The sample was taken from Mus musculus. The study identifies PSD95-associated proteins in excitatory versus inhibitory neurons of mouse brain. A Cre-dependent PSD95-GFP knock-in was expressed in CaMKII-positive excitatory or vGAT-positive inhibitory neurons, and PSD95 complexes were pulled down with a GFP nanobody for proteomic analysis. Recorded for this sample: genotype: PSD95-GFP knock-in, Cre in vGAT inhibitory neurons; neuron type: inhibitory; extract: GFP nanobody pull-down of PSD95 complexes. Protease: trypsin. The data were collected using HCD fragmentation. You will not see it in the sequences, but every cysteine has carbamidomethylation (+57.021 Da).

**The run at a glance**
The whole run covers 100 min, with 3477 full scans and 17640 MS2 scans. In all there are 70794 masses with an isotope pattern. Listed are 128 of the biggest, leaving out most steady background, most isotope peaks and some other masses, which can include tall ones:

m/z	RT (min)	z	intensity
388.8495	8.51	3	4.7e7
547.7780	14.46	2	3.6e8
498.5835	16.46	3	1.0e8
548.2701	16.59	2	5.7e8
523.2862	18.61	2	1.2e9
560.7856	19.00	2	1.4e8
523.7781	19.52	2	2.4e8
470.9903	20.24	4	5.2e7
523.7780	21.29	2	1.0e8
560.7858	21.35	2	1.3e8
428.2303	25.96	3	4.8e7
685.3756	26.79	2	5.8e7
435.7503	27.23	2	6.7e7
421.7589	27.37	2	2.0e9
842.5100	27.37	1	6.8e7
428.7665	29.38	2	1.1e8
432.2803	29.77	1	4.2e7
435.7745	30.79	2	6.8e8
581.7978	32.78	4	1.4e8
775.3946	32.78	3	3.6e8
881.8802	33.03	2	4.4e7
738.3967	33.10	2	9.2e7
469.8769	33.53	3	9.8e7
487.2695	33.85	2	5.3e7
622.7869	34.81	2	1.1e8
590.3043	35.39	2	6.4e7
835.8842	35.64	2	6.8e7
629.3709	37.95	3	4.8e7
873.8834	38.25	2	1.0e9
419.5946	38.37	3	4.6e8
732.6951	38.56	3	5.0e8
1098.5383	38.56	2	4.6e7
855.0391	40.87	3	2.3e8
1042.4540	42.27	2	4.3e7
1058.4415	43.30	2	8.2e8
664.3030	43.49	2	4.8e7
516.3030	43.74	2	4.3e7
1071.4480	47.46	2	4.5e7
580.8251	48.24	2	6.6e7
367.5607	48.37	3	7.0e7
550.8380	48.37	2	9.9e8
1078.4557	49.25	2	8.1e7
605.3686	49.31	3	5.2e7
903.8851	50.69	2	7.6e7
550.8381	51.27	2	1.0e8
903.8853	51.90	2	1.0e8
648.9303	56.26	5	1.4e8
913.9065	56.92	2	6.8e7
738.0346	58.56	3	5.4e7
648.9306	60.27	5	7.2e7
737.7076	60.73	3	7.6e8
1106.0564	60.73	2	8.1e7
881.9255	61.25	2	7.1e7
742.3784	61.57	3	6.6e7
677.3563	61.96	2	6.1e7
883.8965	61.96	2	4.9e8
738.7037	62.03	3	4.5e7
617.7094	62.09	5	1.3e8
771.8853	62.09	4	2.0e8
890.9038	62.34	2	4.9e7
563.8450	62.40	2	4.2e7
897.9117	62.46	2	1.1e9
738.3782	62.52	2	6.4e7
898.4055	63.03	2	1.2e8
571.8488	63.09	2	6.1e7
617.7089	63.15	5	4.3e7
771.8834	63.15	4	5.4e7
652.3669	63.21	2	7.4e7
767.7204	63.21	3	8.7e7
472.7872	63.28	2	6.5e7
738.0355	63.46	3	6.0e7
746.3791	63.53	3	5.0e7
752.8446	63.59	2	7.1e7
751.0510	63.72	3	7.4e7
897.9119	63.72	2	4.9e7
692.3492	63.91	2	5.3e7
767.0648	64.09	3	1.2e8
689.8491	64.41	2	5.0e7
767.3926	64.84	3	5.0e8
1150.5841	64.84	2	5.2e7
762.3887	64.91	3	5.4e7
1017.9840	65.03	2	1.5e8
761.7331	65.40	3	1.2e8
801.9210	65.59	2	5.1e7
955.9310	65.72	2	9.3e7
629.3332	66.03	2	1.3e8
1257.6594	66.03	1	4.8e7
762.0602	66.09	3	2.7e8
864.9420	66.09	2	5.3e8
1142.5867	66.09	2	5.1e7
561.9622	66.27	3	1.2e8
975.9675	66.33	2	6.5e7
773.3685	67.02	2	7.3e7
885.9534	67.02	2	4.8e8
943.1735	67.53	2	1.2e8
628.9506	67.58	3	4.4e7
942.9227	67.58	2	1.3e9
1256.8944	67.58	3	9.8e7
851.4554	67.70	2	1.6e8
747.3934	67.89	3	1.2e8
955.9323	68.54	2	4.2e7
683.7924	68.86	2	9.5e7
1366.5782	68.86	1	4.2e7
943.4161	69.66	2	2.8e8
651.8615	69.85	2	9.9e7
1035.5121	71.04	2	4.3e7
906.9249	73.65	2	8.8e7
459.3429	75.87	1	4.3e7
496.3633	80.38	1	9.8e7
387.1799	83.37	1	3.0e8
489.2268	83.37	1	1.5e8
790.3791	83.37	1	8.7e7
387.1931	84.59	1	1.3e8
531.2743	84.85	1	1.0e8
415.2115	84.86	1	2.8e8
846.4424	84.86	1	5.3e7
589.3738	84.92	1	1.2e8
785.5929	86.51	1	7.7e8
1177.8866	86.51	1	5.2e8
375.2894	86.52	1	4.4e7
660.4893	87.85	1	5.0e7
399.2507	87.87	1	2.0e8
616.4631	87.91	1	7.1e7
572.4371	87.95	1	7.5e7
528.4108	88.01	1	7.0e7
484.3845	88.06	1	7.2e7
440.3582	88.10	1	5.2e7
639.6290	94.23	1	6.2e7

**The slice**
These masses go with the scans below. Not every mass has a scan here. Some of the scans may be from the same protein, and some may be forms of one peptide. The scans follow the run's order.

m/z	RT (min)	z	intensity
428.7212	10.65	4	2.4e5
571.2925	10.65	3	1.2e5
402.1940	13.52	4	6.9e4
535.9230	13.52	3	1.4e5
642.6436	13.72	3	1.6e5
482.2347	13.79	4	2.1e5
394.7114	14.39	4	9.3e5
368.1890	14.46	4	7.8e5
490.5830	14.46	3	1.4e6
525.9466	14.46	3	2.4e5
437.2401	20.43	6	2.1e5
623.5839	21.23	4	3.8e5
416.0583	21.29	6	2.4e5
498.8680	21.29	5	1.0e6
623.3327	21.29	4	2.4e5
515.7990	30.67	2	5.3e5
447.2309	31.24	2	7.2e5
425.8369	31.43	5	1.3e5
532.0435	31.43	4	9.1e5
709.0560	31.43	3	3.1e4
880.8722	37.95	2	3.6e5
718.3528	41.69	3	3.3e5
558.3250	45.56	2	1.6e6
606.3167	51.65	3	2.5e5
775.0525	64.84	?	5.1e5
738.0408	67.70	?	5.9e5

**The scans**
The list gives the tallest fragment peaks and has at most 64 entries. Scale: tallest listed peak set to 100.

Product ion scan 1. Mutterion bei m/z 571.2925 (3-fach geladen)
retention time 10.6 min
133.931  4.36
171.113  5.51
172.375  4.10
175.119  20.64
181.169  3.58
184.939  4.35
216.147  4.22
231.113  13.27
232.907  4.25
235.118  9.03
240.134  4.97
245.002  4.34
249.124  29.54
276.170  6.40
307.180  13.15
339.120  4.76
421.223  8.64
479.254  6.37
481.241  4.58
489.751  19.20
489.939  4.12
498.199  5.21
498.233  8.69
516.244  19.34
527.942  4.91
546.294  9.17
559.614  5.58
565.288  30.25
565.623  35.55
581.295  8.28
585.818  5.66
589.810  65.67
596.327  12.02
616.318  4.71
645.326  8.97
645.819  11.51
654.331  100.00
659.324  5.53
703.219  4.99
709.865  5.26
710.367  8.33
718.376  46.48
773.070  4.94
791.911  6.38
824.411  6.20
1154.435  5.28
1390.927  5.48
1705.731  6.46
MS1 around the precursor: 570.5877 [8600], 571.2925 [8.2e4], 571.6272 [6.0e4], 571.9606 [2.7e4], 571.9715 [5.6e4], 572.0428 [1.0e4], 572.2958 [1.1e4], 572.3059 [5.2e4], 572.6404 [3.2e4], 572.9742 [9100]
Best hit: EFKESLHNNPANRR
Reliability: confident, 99%
Not ruled out: n/a
Protein: Voltage-dependent calcium channel gamma-3 subunit (Cacng3, Q9JJV5)
Assigned peaks: y11^2+ = 654.331, y10^2+ = 589.810, y12^2+ = 718.376, p-18^3+ isotope = 565.623, p-18^3+ = 565.288, a2 = 249.124, y1 = 175.119, b4-18 = 516.244, y8^2+ = 489.751, y5^2+ = 307.180, y5-17 = 596.327, y11-17^2+ = 645.819, y9^2+ = 546.294, y11-18^2+ = 645.326, y7^2+ = 421.223, y6-17 = 710.367, y10-17^2+ = 581.295, internal FK = 276.170, y13^2+ = 791.911, y12^3+ = 479.254, y7-17 = 824.411, y12-17^2+ = 709.865, y8-17^2+ = 481.241

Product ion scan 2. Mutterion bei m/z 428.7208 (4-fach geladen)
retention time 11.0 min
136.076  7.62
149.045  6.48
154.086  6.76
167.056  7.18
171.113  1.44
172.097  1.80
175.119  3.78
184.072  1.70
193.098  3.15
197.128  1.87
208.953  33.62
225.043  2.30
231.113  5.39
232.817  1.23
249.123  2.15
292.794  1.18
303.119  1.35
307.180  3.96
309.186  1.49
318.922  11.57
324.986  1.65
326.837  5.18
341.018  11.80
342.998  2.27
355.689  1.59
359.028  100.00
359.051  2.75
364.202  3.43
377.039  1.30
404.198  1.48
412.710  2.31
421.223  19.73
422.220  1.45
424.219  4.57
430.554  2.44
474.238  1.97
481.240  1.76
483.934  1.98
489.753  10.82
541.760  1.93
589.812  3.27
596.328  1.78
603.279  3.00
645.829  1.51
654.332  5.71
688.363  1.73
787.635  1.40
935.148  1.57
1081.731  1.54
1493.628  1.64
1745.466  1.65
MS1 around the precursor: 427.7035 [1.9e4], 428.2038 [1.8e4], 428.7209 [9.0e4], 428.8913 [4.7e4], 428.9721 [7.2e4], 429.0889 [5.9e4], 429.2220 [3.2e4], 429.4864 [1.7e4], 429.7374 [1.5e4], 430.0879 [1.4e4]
Same neutral mass as scan 1, at another charge and at about the same time. Recurring here: scan 1's y1, y5^2+, y7^2+, y8^2+, y10^2+ and y11^2+.
Best hit: EFKESLHNNPANRR
Reliability: confident, 99%
Not ruled out: n/a
Protein: Voltage-dependent calcium channel gamma-3 subunit (Cacng3, Q9JJV5)
Assigned peaks: y7^2+ = 421.223, y8^2+ = 489.753, y11^2+ = 654.332, y8^3+ = 326.837, p-18^4+ = 424.219, y5^2+ = 307.180, y1 = 175.119, y6^2+ = 364.202, y10^2+ = 589.812, b5-18 = 603.279, y7-17^2+ = 412.710, a2 = 249.123, y5-17 = 596.328, y8-17^2+ = 481.240, y6-17^2+ = 355.689

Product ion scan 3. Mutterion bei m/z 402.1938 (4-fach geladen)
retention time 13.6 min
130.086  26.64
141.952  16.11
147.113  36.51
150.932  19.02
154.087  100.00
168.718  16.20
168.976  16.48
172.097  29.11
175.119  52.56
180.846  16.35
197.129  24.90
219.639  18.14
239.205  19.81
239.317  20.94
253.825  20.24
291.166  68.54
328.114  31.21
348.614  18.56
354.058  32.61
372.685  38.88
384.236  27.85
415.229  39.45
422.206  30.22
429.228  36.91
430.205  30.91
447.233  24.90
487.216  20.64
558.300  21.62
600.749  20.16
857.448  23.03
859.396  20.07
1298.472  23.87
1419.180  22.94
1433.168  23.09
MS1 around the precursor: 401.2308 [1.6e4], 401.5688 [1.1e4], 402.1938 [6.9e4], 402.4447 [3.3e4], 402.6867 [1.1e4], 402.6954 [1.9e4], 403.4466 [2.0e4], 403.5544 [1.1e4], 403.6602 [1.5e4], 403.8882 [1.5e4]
Best hit: TRGDKGEIPDDMGSK
Reliability: confident, 99%
Not ruled out: n/a
Protein: Disks large homolog 1 (Dlg1, Q811D0)
Assigned peaks: y3 = 291.166, b7^2+ = 372.685, b8^2+ = 429.228, y1 = 147.113, internal PDD = 328.114, b4 = 430.205, y4 = 422.206, y1-17 = 130.086, b8 = 857.448, b5 = 558.300, b14^3+ = 487.216

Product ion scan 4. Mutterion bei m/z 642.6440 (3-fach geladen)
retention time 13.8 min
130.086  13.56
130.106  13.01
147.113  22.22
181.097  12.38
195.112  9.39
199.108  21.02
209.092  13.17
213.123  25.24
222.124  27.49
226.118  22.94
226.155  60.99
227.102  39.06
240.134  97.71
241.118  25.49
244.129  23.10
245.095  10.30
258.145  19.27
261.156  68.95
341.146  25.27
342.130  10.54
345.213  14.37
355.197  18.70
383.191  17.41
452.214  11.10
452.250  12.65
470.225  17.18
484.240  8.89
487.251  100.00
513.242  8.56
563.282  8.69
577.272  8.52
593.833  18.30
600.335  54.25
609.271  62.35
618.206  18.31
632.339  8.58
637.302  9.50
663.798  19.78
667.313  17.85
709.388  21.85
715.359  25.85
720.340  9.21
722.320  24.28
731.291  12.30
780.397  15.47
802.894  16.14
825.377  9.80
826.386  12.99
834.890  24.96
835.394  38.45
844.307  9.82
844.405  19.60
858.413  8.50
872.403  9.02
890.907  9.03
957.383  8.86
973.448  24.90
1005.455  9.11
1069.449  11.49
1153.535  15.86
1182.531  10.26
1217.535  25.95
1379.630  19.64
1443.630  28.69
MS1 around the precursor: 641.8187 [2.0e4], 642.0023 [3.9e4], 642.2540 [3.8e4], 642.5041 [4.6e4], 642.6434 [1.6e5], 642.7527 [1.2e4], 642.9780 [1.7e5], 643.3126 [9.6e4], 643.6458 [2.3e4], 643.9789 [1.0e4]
Best hit: KEPKPEPM[Oxidation]EEDLPENK
Reliability: confident, 99%
Not ruled out: n/a
Protein: Stress-induced-phosphoprotein 1 (Stip1, Q60864)
Assigned peaks: y4 = 487.251, b2-18 = 240.134, y2 = 261.156, y10^2+ = 609.271, internal PK = 226.155, y5 = 600.335, internal EP = 227.102, y14^2+ isotope = 835.394, y12 = 1443.630, y10 = 1217.535, y6 = 715.359, b2-17 = 241.118, internal PEN = 341.146, y14^2+ = 834.890, y8 = 973.448, y12^2+ = 722.320, y4^2+ = 244.129, y1 = 147.113, b6 = 709.388, internal EP-28 = 199.108, b11^2+ = 663.798, y12-64 = 1379.630, y7 = 844.405, b2 = 258.145, b3 = 355.197, internal PM[Oxidation]EED = 618.206, y4-17 = 470.225, y14-64^2+ = 802.894, y10-64 = 1153.535, y1-17 = 130.086, internal EP-18 = 209.092, y7-18 = 826.386, internal EPKP = 452.250, internal PM[Oxidation]EEDL = 731.291, internal PM[Oxidation] = 245.095, b12^2+ = 720.340, y15-17^2+ = 890.907, y10-64^2+ = 577.272

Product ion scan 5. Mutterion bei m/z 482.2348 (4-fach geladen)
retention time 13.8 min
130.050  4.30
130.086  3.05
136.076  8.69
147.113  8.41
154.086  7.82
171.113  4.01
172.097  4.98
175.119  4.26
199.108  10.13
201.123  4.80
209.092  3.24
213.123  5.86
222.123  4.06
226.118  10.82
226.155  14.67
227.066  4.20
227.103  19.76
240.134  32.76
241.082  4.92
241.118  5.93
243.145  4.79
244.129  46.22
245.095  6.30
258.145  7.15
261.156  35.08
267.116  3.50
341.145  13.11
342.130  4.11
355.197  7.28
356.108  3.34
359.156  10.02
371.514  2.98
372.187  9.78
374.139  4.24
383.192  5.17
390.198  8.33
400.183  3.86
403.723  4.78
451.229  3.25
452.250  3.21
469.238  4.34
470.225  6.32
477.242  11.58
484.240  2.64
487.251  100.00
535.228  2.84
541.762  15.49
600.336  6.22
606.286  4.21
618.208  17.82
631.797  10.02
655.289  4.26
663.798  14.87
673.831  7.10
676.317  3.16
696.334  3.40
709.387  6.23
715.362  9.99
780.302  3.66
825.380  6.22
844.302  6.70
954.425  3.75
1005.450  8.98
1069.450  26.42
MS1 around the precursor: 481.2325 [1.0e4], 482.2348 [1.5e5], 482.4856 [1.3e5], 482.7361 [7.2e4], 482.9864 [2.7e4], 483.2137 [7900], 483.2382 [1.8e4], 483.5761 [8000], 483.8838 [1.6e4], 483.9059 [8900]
The same neutral mass as scan 4, at another charge and at about the same time. The peaks in common include scan 4's b6, b11^2+, y1, y2, y4, y4^2+, y5 and y6.
Best hit: KEPKPEPM[Oxidation]EEDLPENK
Reliability: confident, 99%
Not ruled out: n/a
Protein: Stress-induced-phosphoprotein 1 (Stip1, Q60864)
Assigned peaks: y4 = 487.251, y4^2+ = 244.129, y2 = 261.156, b2-18 = 240.134, internal EP = 227.103, internal PM[Oxidation]EED = 618.208, b9^2+ = 541.762, b11^2+ = 663.798, internal PK = 226.155, internal PEN = 341.145, b8^2+ = 477.242, internal EP-28 = 199.108, y6 = 715.362, y3-18 = 372.187, y1 = 147.113, y3 = 390.198, b3 = 355.197, b2 = 258.145, y4-17 = 470.225, internal PM[Oxidation] = 245.095, b6 = 709.387, y5 = 600.336, b2-17 = 241.118, y2-18 = 243.145, b7^2+ = 403.723, y4-18 = 469.238, b11-17^2+ = 655.289, internal EPM[Oxidation] = 374.139, b10^2+ = 606.286, internal PKPEPM[Oxidation] = 696.334, internal EP-18 = 209.092, internal EPKP = 452.250, y1-17 = 130.086

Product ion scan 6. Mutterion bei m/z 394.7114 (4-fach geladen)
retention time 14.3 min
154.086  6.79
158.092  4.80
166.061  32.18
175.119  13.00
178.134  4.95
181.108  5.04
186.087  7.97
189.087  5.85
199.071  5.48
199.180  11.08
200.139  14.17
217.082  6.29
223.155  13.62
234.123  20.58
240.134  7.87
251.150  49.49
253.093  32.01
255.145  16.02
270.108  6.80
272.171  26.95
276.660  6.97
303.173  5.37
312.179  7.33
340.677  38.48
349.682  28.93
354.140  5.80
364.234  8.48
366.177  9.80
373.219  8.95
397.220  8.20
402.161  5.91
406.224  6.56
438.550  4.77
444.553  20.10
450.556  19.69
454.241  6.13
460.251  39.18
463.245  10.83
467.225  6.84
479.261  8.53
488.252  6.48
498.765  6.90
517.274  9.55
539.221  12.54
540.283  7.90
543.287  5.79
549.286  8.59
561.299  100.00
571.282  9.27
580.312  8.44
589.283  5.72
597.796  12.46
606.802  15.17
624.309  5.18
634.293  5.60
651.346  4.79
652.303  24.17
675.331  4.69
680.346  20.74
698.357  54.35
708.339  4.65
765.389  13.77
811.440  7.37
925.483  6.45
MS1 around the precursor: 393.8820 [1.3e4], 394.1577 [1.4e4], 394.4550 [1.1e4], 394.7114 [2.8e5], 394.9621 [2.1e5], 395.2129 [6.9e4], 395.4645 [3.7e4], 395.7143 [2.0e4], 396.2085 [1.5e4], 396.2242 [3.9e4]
Best hit: LIHDTANIHTSTPR
Reliability: confident, 99%
Not ruled out: n/a
Protein: WD repeat-containing protein 47 (Wdr47, Q8CGF6)
Assigned peaks: y5 = 561.299, y6 = 698.357, internal IH = 251.150, y4 = 460.251, y6-18^2+ = 340.677, internal HD = 253.093, y6^2+ = 349.682, y2 = 272.171, y6-18 = 680.346, y12^3+ = 450.556, y2-17 = 255.145, y11^2+ = 606.802, b7 = 765.389, internal IH-28 = 223.155, y1 = 175.119, y11-18^2+ = 597.796, a2 = 199.180, y8^2+ = 463.245, internal IHD = 366.177, y3 = 373.219, y10^2+ = 549.286, b4 = 479.261, b3 = 364.234, b5 = 580.312, y7-18^2+ = 397.220, internal AN = 186.087, y10-18^2+ = 540.283, b4^2+ = 240.134, y7 = 811.440, y9^2+ = 498.765, internal IHDT = 467.225, y7^2+ = 406.224, y13^3+ = 488.252, y8 = 925.483, internal DT = 217.082, y8-18^2+ = 454.241, internal DTAN = 402.161, internal TS = 189.087, internal HDT = 354.140, y5-18 = 543.287, internal DT-18 = 199.071, y1-17 = 158.092, b6 = 651.346, y12^2+ = 675.331

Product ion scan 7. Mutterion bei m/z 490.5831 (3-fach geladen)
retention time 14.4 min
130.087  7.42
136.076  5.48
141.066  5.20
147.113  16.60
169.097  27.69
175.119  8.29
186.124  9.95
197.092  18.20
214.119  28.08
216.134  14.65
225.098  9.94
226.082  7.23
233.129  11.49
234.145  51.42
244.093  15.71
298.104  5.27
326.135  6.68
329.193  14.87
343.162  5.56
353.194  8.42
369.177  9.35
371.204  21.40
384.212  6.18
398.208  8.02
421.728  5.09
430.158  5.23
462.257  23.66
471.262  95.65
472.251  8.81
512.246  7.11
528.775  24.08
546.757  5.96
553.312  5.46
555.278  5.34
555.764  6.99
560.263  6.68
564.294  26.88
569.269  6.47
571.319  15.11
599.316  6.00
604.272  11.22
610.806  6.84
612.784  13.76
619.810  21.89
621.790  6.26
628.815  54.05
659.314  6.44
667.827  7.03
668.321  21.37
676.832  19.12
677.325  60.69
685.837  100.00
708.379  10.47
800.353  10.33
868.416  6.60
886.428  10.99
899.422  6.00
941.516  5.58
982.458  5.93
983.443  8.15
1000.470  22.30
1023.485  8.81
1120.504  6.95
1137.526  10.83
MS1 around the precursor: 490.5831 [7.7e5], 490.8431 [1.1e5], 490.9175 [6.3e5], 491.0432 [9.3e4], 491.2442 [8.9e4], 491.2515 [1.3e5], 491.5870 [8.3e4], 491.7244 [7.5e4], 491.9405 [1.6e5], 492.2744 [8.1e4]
Best hit: VNEADVRDVTHSK
Reliability: confident, 99%
Not ruled out: n/a
Protein: Disks large homolog 1 (Dlg1, Q811D0)
Assigned peaks: y12^2+ = 685.837, y8^2+ = 471.262, y12-17^2+ = 677.325, y11^2+ = 628.815, y2 = 234.145, b2 = 214.119, y10^2+ = 564.294, y9^2+ = 528.775, y8-18^2+ = 462.257, y11-18^2+ = 619.810, y3 = 371.204, y12-18^2+ = 676.832, b2-17 = 197.092, y1 = 147.113, internal NE = 244.093, y5 = 571.319, y2-18 = 216.134, a2 = 186.124, internal HS = 225.098, y4 = 472.251, y3-18 = 353.194, y1-17 = 130.087, internal NE-18 = 226.082, b3-17 = 326.135, b8 = 899.422, y8 = 941.516, b3 = 343.162, y5-18 = 553.312, internal NEAD = 430.158, y7^2+ = 421.728

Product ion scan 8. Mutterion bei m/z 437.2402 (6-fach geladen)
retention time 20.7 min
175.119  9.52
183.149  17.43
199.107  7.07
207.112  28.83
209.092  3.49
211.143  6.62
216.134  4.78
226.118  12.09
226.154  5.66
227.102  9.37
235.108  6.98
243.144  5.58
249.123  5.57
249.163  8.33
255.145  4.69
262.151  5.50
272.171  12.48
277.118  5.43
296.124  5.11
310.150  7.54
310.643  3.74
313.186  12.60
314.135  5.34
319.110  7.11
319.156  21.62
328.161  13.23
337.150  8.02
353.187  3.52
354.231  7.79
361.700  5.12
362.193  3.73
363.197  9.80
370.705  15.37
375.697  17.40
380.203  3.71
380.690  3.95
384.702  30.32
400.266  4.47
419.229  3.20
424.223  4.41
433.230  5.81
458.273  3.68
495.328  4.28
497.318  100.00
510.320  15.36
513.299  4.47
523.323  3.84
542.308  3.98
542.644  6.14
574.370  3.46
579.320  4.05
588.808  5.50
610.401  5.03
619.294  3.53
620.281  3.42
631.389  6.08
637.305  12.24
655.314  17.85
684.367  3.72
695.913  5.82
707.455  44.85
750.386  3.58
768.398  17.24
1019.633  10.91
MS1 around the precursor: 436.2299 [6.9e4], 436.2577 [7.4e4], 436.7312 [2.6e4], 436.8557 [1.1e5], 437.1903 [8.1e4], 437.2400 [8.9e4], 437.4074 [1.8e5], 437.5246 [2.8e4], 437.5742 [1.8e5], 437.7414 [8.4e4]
Best hit: KGGHSSTLPESFENKPSKPIPKPR
Reliability: confident, 99%
Not ruled out: n/a
Protein: Ankyrin repeat and sterile alpha motif domain-containing protein 1B (Anks1b, Q8BIZ1)
Assigned peaks: y4 = 497.318, y6 = 707.455, b8^2+ = 384.702, internal SF-28 = 207.112, b7-18^2+ = 319.156, b7 = 655.314, internal LP-28 = 183.149, b8-18^2+ = 375.697, b8 = 768.398, y9^2+ = 510.320, b7^2+ = 328.161, internal KPS = 313.186, y2 = 272.171, b7-18 = 637.305, b3-17 = 226.118, y9 = 1019.633, y1 = 175.119, internal PE = 227.102, y4^2+ = 249.163, y6^2+ = 354.231, internal PE-28 = 199.107, internal SF = 235.108, internal LP = 211.143, y14^3+ isotope = 542.644, y11^2+ = 631.389, y12^2+ = 695.913, b9^2+ = 433.230, internal KP = 226.154, b3 = 243.144, internal FE-28 = 249.123, internal FE = 277.118, internal PES = 314.135, internal PES-18 = 296.124, y5 = 610.401, internal SK = 216.134, y2-17 = 255.145, y3 = 400.266, y13^3+ = 513.299, b9-18^2+ = 424.223, y14^3+ = 542.308, internal PSKPI = 523.323, b4-18 = 362.193, b4 = 380.203, b8-18 = 750.386, internal PE-18 = 209.092, y10^2+ = 574.370

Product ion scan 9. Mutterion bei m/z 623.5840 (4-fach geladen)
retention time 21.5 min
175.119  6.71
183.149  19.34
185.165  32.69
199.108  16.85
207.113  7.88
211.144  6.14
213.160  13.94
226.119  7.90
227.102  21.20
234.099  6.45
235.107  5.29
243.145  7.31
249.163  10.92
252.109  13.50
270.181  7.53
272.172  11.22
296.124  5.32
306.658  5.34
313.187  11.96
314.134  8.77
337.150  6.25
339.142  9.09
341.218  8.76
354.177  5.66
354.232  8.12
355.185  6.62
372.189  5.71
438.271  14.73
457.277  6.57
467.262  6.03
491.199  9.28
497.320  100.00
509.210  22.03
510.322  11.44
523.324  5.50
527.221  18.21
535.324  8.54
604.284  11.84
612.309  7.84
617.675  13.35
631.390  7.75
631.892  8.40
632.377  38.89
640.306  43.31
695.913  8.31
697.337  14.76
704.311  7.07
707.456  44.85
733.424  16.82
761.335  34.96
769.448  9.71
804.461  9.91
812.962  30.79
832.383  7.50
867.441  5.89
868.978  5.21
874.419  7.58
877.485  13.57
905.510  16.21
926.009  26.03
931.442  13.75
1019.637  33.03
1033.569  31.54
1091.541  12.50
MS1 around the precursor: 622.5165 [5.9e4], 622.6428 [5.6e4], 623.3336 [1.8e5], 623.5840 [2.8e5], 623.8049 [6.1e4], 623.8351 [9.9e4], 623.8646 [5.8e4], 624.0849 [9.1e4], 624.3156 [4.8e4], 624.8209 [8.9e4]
Best hit: GGHSSTLPESFENKPSKPIPKPR as its M+1 isotope
Reliability: confident, 99%
Not ruled out: n/a
Protein: Ankyrin repeat and sterile alpha motif domain-containing protein 1B (Anks1b, Q8BIZ1)
Assigned peaks: y4 = 497.320, y6 = 707.456, b7 = 640.306, y9 = 1019.637, y14^2+ = 812.962, y16^2+ = 926.009, b6-18 = 509.210, internal PE = 227.102, internal LP-28 = 183.149, b6 = 527.221, internal PE-28 = 199.108, y15^2+ = 877.485, b3 = 252.109, y16^3+ = 617.675, internal KPS = 313.187, y9^2+ = 510.322, y2 = 272.172, y4^2+ = 249.163, y13^2+ = 769.448, b4 = 339.142, internal PES = 314.134, y11^2+ isotope = 631.892, y12^2+ = 695.913, y6^2+ = 354.232, internal SF-28 = 207.113, a7 = 612.309, y11^2+ = 631.390, internal NK = 243.145, y1 = 175.119, b3-18 = 234.099, internal LP = 211.144, internal ENK = 372.189, internal ENK-18 = 354.177, internal PSKPI = 523.324, internal PES-18 = 296.124, internal SF = 235.107, y15-17^2+ = 868.978

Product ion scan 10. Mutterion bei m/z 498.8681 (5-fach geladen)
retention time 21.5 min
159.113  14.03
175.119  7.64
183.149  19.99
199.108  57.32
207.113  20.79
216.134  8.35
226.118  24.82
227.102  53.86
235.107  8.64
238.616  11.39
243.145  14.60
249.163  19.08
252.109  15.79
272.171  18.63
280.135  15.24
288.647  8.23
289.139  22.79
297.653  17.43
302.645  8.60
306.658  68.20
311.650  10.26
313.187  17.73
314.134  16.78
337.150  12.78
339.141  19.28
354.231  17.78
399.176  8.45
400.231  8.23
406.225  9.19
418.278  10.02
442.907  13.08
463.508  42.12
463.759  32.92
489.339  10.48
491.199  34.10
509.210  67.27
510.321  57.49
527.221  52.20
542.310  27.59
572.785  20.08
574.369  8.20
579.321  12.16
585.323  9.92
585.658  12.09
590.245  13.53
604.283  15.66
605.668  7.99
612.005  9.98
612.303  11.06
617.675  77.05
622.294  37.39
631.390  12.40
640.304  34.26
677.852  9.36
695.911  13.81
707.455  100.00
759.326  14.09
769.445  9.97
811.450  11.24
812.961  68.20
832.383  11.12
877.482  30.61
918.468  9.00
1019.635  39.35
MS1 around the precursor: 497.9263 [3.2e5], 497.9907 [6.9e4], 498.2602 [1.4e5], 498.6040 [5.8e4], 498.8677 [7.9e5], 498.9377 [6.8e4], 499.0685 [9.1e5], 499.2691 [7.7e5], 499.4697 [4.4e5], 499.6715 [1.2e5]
Relative to scan 8, the neutral mass is about 128.09 Da lighter. Recurring here: scan 8's y6, y6^2+, y9, y9^2+, y10^2+, y11^2+, y12^2+ and y14^3+. Moved by the same mass: scan 8's b4 to 252.109 (b3 here), b7 to 527.221 (b6 here), b8 to 640.304 (b7 here).
Best hit: GGHSSTLPESFENKPSKPIPKPR
Reliability: confident, 99%
Not ruled out: n/a
Protein: Ankyrin repeat and sterile alpha motif domain-containing protein 1B (Anks1b, Q8BIZ1)
Assigned peaks: y6 = 707.455, y16^3+ = 617.675, y14^2+ = 812.961, b6-18 = 509.210, y9^2+ = 510.321, internal PE-28 = 199.108, internal PE = 227.102, b6 = 527.221, y9 = 1019.635, b7-18 = 622.294, b7 = 640.304, y15^2+ = 877.482, y14^3+ = 542.310, internal SF-28 = 207.113, b4 = 339.141, y4^2+ = 249.163, y2 = 272.171, y6^2+ = 354.231, internal KPS = 313.187, internal PES = 314.134, b3 = 252.109, internal NK = 243.145, y12^2+ = 695.911, internal PESFE = 590.245, y11^2+ = 631.390, y15^3+ isotope = 585.658, b7-18^2+ = 311.650, y7^2+ = 418.278, y13^2+ = 769.445, y15^3+ = 585.323, internal SF = 235.107, internal SK = 216.134, y10^2+ = 574.369, y1 = 175.119

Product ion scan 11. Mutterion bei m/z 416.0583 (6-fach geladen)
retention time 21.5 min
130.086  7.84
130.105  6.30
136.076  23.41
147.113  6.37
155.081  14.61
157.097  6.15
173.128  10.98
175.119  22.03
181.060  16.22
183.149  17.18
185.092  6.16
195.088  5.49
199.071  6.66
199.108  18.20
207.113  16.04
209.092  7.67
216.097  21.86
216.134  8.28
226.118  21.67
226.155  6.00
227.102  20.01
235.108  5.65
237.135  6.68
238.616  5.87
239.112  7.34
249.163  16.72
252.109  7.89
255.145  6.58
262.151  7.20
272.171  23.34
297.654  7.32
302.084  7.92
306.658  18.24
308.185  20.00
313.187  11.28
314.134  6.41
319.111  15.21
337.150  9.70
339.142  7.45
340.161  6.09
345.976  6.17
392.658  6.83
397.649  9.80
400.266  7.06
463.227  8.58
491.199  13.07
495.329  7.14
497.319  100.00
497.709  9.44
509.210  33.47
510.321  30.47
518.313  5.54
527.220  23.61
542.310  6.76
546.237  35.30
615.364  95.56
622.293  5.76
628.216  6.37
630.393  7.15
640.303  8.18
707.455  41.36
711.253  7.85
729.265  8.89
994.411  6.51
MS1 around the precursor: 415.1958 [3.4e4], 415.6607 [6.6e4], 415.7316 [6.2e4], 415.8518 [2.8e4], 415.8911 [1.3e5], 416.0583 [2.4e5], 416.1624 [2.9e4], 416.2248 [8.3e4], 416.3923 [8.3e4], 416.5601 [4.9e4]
Best hit: GGHSSTLPESFENKPSKPIPKPR as its M+1 isotope
Reliability: confident, 99%
Not ruled out: n/a
Protein: Ankyrin repeat and sterile alpha motif domain-containing protein 1B (Anks1b, Q8BIZ1)
Assigned peaks: y4 = 497.319, y6 = 707.455, b6-18 = 509.210, y9^2+ = 510.321, b6 = 527.220, y2 = 272.171, y1 = 175.119, y4^2+ = 249.163, internal KPS = 313.187, b7 = 640.303, b3 = 252.109, b4 = 339.142, y3 = 400.266, y14^3+ = 542.310, y2-17 = 255.145, internal PES = 314.134, b7-18 = 622.293

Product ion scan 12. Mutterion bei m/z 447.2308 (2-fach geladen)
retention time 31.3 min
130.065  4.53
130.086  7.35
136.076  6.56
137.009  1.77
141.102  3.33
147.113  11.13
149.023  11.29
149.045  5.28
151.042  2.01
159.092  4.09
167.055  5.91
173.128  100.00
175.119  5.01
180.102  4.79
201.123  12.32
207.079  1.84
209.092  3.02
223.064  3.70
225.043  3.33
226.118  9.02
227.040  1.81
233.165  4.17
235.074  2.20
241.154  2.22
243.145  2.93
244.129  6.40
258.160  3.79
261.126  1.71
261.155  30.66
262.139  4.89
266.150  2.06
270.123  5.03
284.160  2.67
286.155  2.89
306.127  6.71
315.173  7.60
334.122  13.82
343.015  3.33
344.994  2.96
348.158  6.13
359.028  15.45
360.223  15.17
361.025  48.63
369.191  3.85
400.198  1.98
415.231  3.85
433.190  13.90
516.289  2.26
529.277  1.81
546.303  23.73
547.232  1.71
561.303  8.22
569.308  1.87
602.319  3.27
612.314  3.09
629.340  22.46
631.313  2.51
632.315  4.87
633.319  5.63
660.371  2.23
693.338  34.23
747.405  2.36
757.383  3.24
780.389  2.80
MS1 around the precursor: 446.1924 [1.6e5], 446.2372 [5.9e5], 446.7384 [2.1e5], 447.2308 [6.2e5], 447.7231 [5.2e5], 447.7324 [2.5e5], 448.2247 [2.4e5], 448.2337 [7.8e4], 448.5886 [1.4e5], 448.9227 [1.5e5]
Best hit: SLM[Oxidation]WVNK
Reliability: confident, 99%
Not ruled out: n/a
Protein: CB1 cannabinoid receptor-interacting protein 1 (Cnrip1, Q5M8N0)
Assigned peaks: a2 = 173.128, y5 = 693.338, y2 = 261.155, y4 = 546.303, y5-64 = 629.340, y3 = 360.223, internal M[Oxidation]WV = 433.190, internal M[Oxidation]W = 334.122, b2 = 201.123, y1 = 147.113, y1-17 = 130.086, internal M[Oxidation]W-28 = 306.127, y2-17 = 244.129, b3 = 348.158, immonium W = 159.092, p-64^2+ = 415.231, internal WV-28 = 258.160, y2-18 = 243.145, internal WV = 286.155, b3-64 = 284.160, internal WVN = 400.198, b5-64 = 569.308, y4-17 = 529.277, internal LM[Oxidation] = 261.126, internal M[Oxidation]WVN = 547.232

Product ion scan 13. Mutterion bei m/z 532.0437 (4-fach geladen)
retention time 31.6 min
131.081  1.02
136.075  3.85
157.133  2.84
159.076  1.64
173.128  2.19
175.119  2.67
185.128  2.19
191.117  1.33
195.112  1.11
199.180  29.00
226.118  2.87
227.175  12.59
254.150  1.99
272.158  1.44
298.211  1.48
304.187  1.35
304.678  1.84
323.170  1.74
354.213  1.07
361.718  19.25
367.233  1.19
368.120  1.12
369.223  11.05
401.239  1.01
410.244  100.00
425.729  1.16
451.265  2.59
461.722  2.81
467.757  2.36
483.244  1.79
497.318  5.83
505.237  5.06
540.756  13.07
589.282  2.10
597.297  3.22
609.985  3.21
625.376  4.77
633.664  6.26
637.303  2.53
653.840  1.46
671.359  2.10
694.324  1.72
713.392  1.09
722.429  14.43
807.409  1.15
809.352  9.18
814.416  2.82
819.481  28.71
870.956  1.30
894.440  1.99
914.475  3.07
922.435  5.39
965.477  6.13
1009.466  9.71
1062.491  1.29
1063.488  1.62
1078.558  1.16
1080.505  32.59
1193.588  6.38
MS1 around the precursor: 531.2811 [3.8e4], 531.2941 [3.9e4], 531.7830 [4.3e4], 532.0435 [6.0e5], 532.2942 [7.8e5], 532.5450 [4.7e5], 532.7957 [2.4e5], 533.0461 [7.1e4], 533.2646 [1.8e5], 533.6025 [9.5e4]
Best hit: ILASLGDRLHDDPPQKPPR
Reliability: confident, 99%
Not ruled out: n/a
Protein: Ankyrin repeat and sterile alpha motif domain-containing protein 1B (Anks1b, Q8BIZ1)
Assigned peaks: y7^2+ = 410.244, a2 = 199.180, y7 = 819.481, y6^2+ = 361.718, y6 = 722.429, b2 = 227.175, y3 = 369.223, y17^3+ = 633.664, y4 = 497.318, y5 = 625.376, y16^3+ = 609.985, y16^2+ = 914.475, internal PQ = 226.118, internal LA-28 = 157.133, y14^2+ = 814.416, y1 = 175.119, internal PPQK = 451.265, y8^2+ = 467.757, internal LA = 185.128, y18^3+ = 671.359, internal LAS-18 = 254.150, y5-17^2+ = 304.678, internal PPQ = 323.170, internal AS = 159.076, b3 = 298.211, b12^2+ = 653.840, internal LAS = 272.158, y15^2+ = 870.956, b4-18 = 367.233, internal HDD = 368.120, internal PP = 195.112, internal PQK = 354.213, internal AS-28 = 131.081

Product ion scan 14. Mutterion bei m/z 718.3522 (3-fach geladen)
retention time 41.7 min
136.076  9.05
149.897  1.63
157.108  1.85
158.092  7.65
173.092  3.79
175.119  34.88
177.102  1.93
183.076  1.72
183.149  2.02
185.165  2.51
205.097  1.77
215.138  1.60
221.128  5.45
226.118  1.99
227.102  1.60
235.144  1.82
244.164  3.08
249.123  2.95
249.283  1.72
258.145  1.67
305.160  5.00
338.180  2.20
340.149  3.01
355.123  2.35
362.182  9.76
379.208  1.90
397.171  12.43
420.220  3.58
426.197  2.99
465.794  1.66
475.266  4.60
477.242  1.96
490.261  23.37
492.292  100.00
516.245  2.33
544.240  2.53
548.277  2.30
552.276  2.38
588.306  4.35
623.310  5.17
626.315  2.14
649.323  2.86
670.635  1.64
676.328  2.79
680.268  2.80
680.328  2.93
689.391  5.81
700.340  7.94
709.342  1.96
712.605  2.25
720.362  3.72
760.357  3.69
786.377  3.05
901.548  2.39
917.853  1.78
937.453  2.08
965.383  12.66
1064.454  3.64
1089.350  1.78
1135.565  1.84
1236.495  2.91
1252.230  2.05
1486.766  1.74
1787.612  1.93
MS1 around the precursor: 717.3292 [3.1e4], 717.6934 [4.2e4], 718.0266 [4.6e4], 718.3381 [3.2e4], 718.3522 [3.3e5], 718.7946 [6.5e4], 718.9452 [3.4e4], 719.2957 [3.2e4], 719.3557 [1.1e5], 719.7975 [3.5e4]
Best hit: none found

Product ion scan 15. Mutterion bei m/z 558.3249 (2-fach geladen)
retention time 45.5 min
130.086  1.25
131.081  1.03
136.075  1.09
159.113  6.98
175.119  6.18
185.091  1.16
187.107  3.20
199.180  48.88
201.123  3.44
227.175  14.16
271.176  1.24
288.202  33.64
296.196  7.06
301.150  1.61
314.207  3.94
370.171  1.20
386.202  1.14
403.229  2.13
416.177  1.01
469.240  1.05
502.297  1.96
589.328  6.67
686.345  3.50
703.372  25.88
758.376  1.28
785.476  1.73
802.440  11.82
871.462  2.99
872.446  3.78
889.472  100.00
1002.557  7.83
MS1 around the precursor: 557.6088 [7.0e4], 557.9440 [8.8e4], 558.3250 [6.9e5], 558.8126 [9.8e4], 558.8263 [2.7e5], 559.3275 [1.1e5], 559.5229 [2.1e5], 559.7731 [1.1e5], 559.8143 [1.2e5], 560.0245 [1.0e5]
Best hit: IISVNSVDLR
Reliability: confident, 99%
Not ruled out: n/a
Protein: Disks large homolog 1 (Dlg1, Q811D0)
Assigned peaks: y8 = 889.472, a2 = 199.180, y2 = 288.202, y6 = 703.372, b2 = 227.175, y7 = 802.440, y9 = 1002.557, b3-18 = 296.196, internal SV-28 = 159.113, y5 = 589.328, y1 = 175.119, b3 = 314.207, y8-17 = 872.446, y6-17 = 686.345, internal IS = 201.123, internal SV = 187.107, y8-18 = 871.462, y3 = 403.229, y4 = 502.297, internal SVN = 301.150, y2-17 = 271.176, y3-17 = 386.202, internal NSVD = 416.177

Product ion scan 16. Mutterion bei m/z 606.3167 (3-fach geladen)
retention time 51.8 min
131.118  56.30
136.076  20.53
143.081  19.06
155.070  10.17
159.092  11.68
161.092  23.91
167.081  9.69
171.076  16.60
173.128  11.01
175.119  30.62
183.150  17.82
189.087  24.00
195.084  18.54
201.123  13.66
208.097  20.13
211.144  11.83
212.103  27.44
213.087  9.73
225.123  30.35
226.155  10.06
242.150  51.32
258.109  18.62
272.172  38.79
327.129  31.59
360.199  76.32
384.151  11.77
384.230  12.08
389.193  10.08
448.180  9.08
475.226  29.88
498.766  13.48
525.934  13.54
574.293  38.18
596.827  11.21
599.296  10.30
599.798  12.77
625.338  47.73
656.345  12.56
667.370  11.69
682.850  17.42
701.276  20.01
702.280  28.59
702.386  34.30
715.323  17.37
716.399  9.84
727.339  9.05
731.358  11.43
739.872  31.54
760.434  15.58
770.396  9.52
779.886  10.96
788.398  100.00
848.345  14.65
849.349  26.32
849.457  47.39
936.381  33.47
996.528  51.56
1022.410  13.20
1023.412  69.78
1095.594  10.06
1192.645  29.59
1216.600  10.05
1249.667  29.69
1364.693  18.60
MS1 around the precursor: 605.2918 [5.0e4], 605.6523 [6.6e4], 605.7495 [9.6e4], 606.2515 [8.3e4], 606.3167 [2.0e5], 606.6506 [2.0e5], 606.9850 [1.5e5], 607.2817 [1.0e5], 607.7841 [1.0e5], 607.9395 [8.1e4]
Best hit: IQPNDGPVFFKVDGQR
Reliability: confident, 99%
Not ruled out: n/a
Protein: CB1 cannabinoid receptor-interacting protein 1 (Cnrip1, Q5M8N0)
Assigned peaks: y14^2+ = 788.398, y3 = 360.199, y8 = 996.528, b2 = 242.150, y11^2+ = 625.338, y7 = 849.457, y5 = 574.293, y6 = 702.386, internal PND = 327.129, y13^2+ = 739.872, y1 = 175.119, b2-17 = 225.123, y4 = 475.226, y11 = 1249.667, y10 = 1192.645, internal PN = 212.103, y12 = 1364.693, y12^2+ = 682.850, y14^3+ = 525.934, y8^2+ = 498.766, internal PNDG = 384.151, y13-17^2+ = 731.358, y10^2+ = 596.827, y14-17^2+ = 779.886, y9 = 1095.594

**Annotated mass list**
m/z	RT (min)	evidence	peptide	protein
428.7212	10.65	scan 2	EFKESLHNNPANRR	Cacng3
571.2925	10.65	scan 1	EFKESLHNNPANRR	Cacng3
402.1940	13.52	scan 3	TRGDKGEIPDDMGSK	Dlg1
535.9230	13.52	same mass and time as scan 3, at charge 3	TRGDKGEIPDDMGSK	Dlg1
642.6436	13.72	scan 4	KEPKPEPM[Oxidation]EEDLPENK	Stip1
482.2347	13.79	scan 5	KEPKPEPM[Oxidation]EEDLPENK	Stip1
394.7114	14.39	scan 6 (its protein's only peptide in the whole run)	LIHDTANIHTSTPR	Wdr47 (rests on one peptide)
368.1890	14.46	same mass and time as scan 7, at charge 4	VNEADVRDVTHSK	Dlg1
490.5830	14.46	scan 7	VNEADVRDVTHSK	Dlg1
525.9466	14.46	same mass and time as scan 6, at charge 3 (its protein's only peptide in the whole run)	LIHDTANIHTSTPR	Wdr47 (rests on one peptide)
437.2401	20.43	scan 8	KGGHSSTLPESFENKPSKPIPKPR	Anks1b
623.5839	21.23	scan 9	GGHSSTLPESFENKPSKPIPKPR as its M+1 isotope	Anks1b
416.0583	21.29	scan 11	GGHSSTLPESFENKPSKPIPKPR as its M+1 isotope	Anks1b
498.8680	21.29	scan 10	GGHSSTLPESFENKPSKPIPKPR	Anks1b
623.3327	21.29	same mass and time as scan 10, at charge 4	GGHSSTLPESFENKPSKPIPKPR	Anks1b
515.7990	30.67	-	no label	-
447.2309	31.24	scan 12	SLM[Oxidation]WVNK	Cnrip1
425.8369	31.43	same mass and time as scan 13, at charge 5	ILASLGDRLHDDPPQKPPR	Anks1b
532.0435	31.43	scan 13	ILASLGDRLHDDPPQKPPR	Anks1b
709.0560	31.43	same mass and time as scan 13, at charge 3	ILASLGDRLHDDPPQKPPR	Anks1b
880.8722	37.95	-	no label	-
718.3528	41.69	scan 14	no label	-
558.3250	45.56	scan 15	IISVNSVDLR	Dlg1
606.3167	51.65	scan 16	IQPNDGPVFFKVDGQR	Cnrip1
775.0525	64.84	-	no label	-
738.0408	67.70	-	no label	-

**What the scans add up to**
- Scans 3, 7 and 15: 3 peptides of Disks large homolog 1 (Dlg1, Q811D0). These scans cover residues 279-291, 512-521 and 664-678 of its 905 residues.
- Scans 8, 9, 10, 11 and 13: 3 peptides of Ankyrin repeat and sterile alpha motif domain-containing protein 1B (Anks1b, Q8BIZ1). These scans cover residues 938-956 and 1193-1216 of its 1259 residues.
- Scans 12 and 16: 2 peptides of CB1 cannabinoid receptor-interacting protein 1 (Cnrip1, Q5M8N0). These scans cover residues 16-31 and 154-160 of its 164 residues.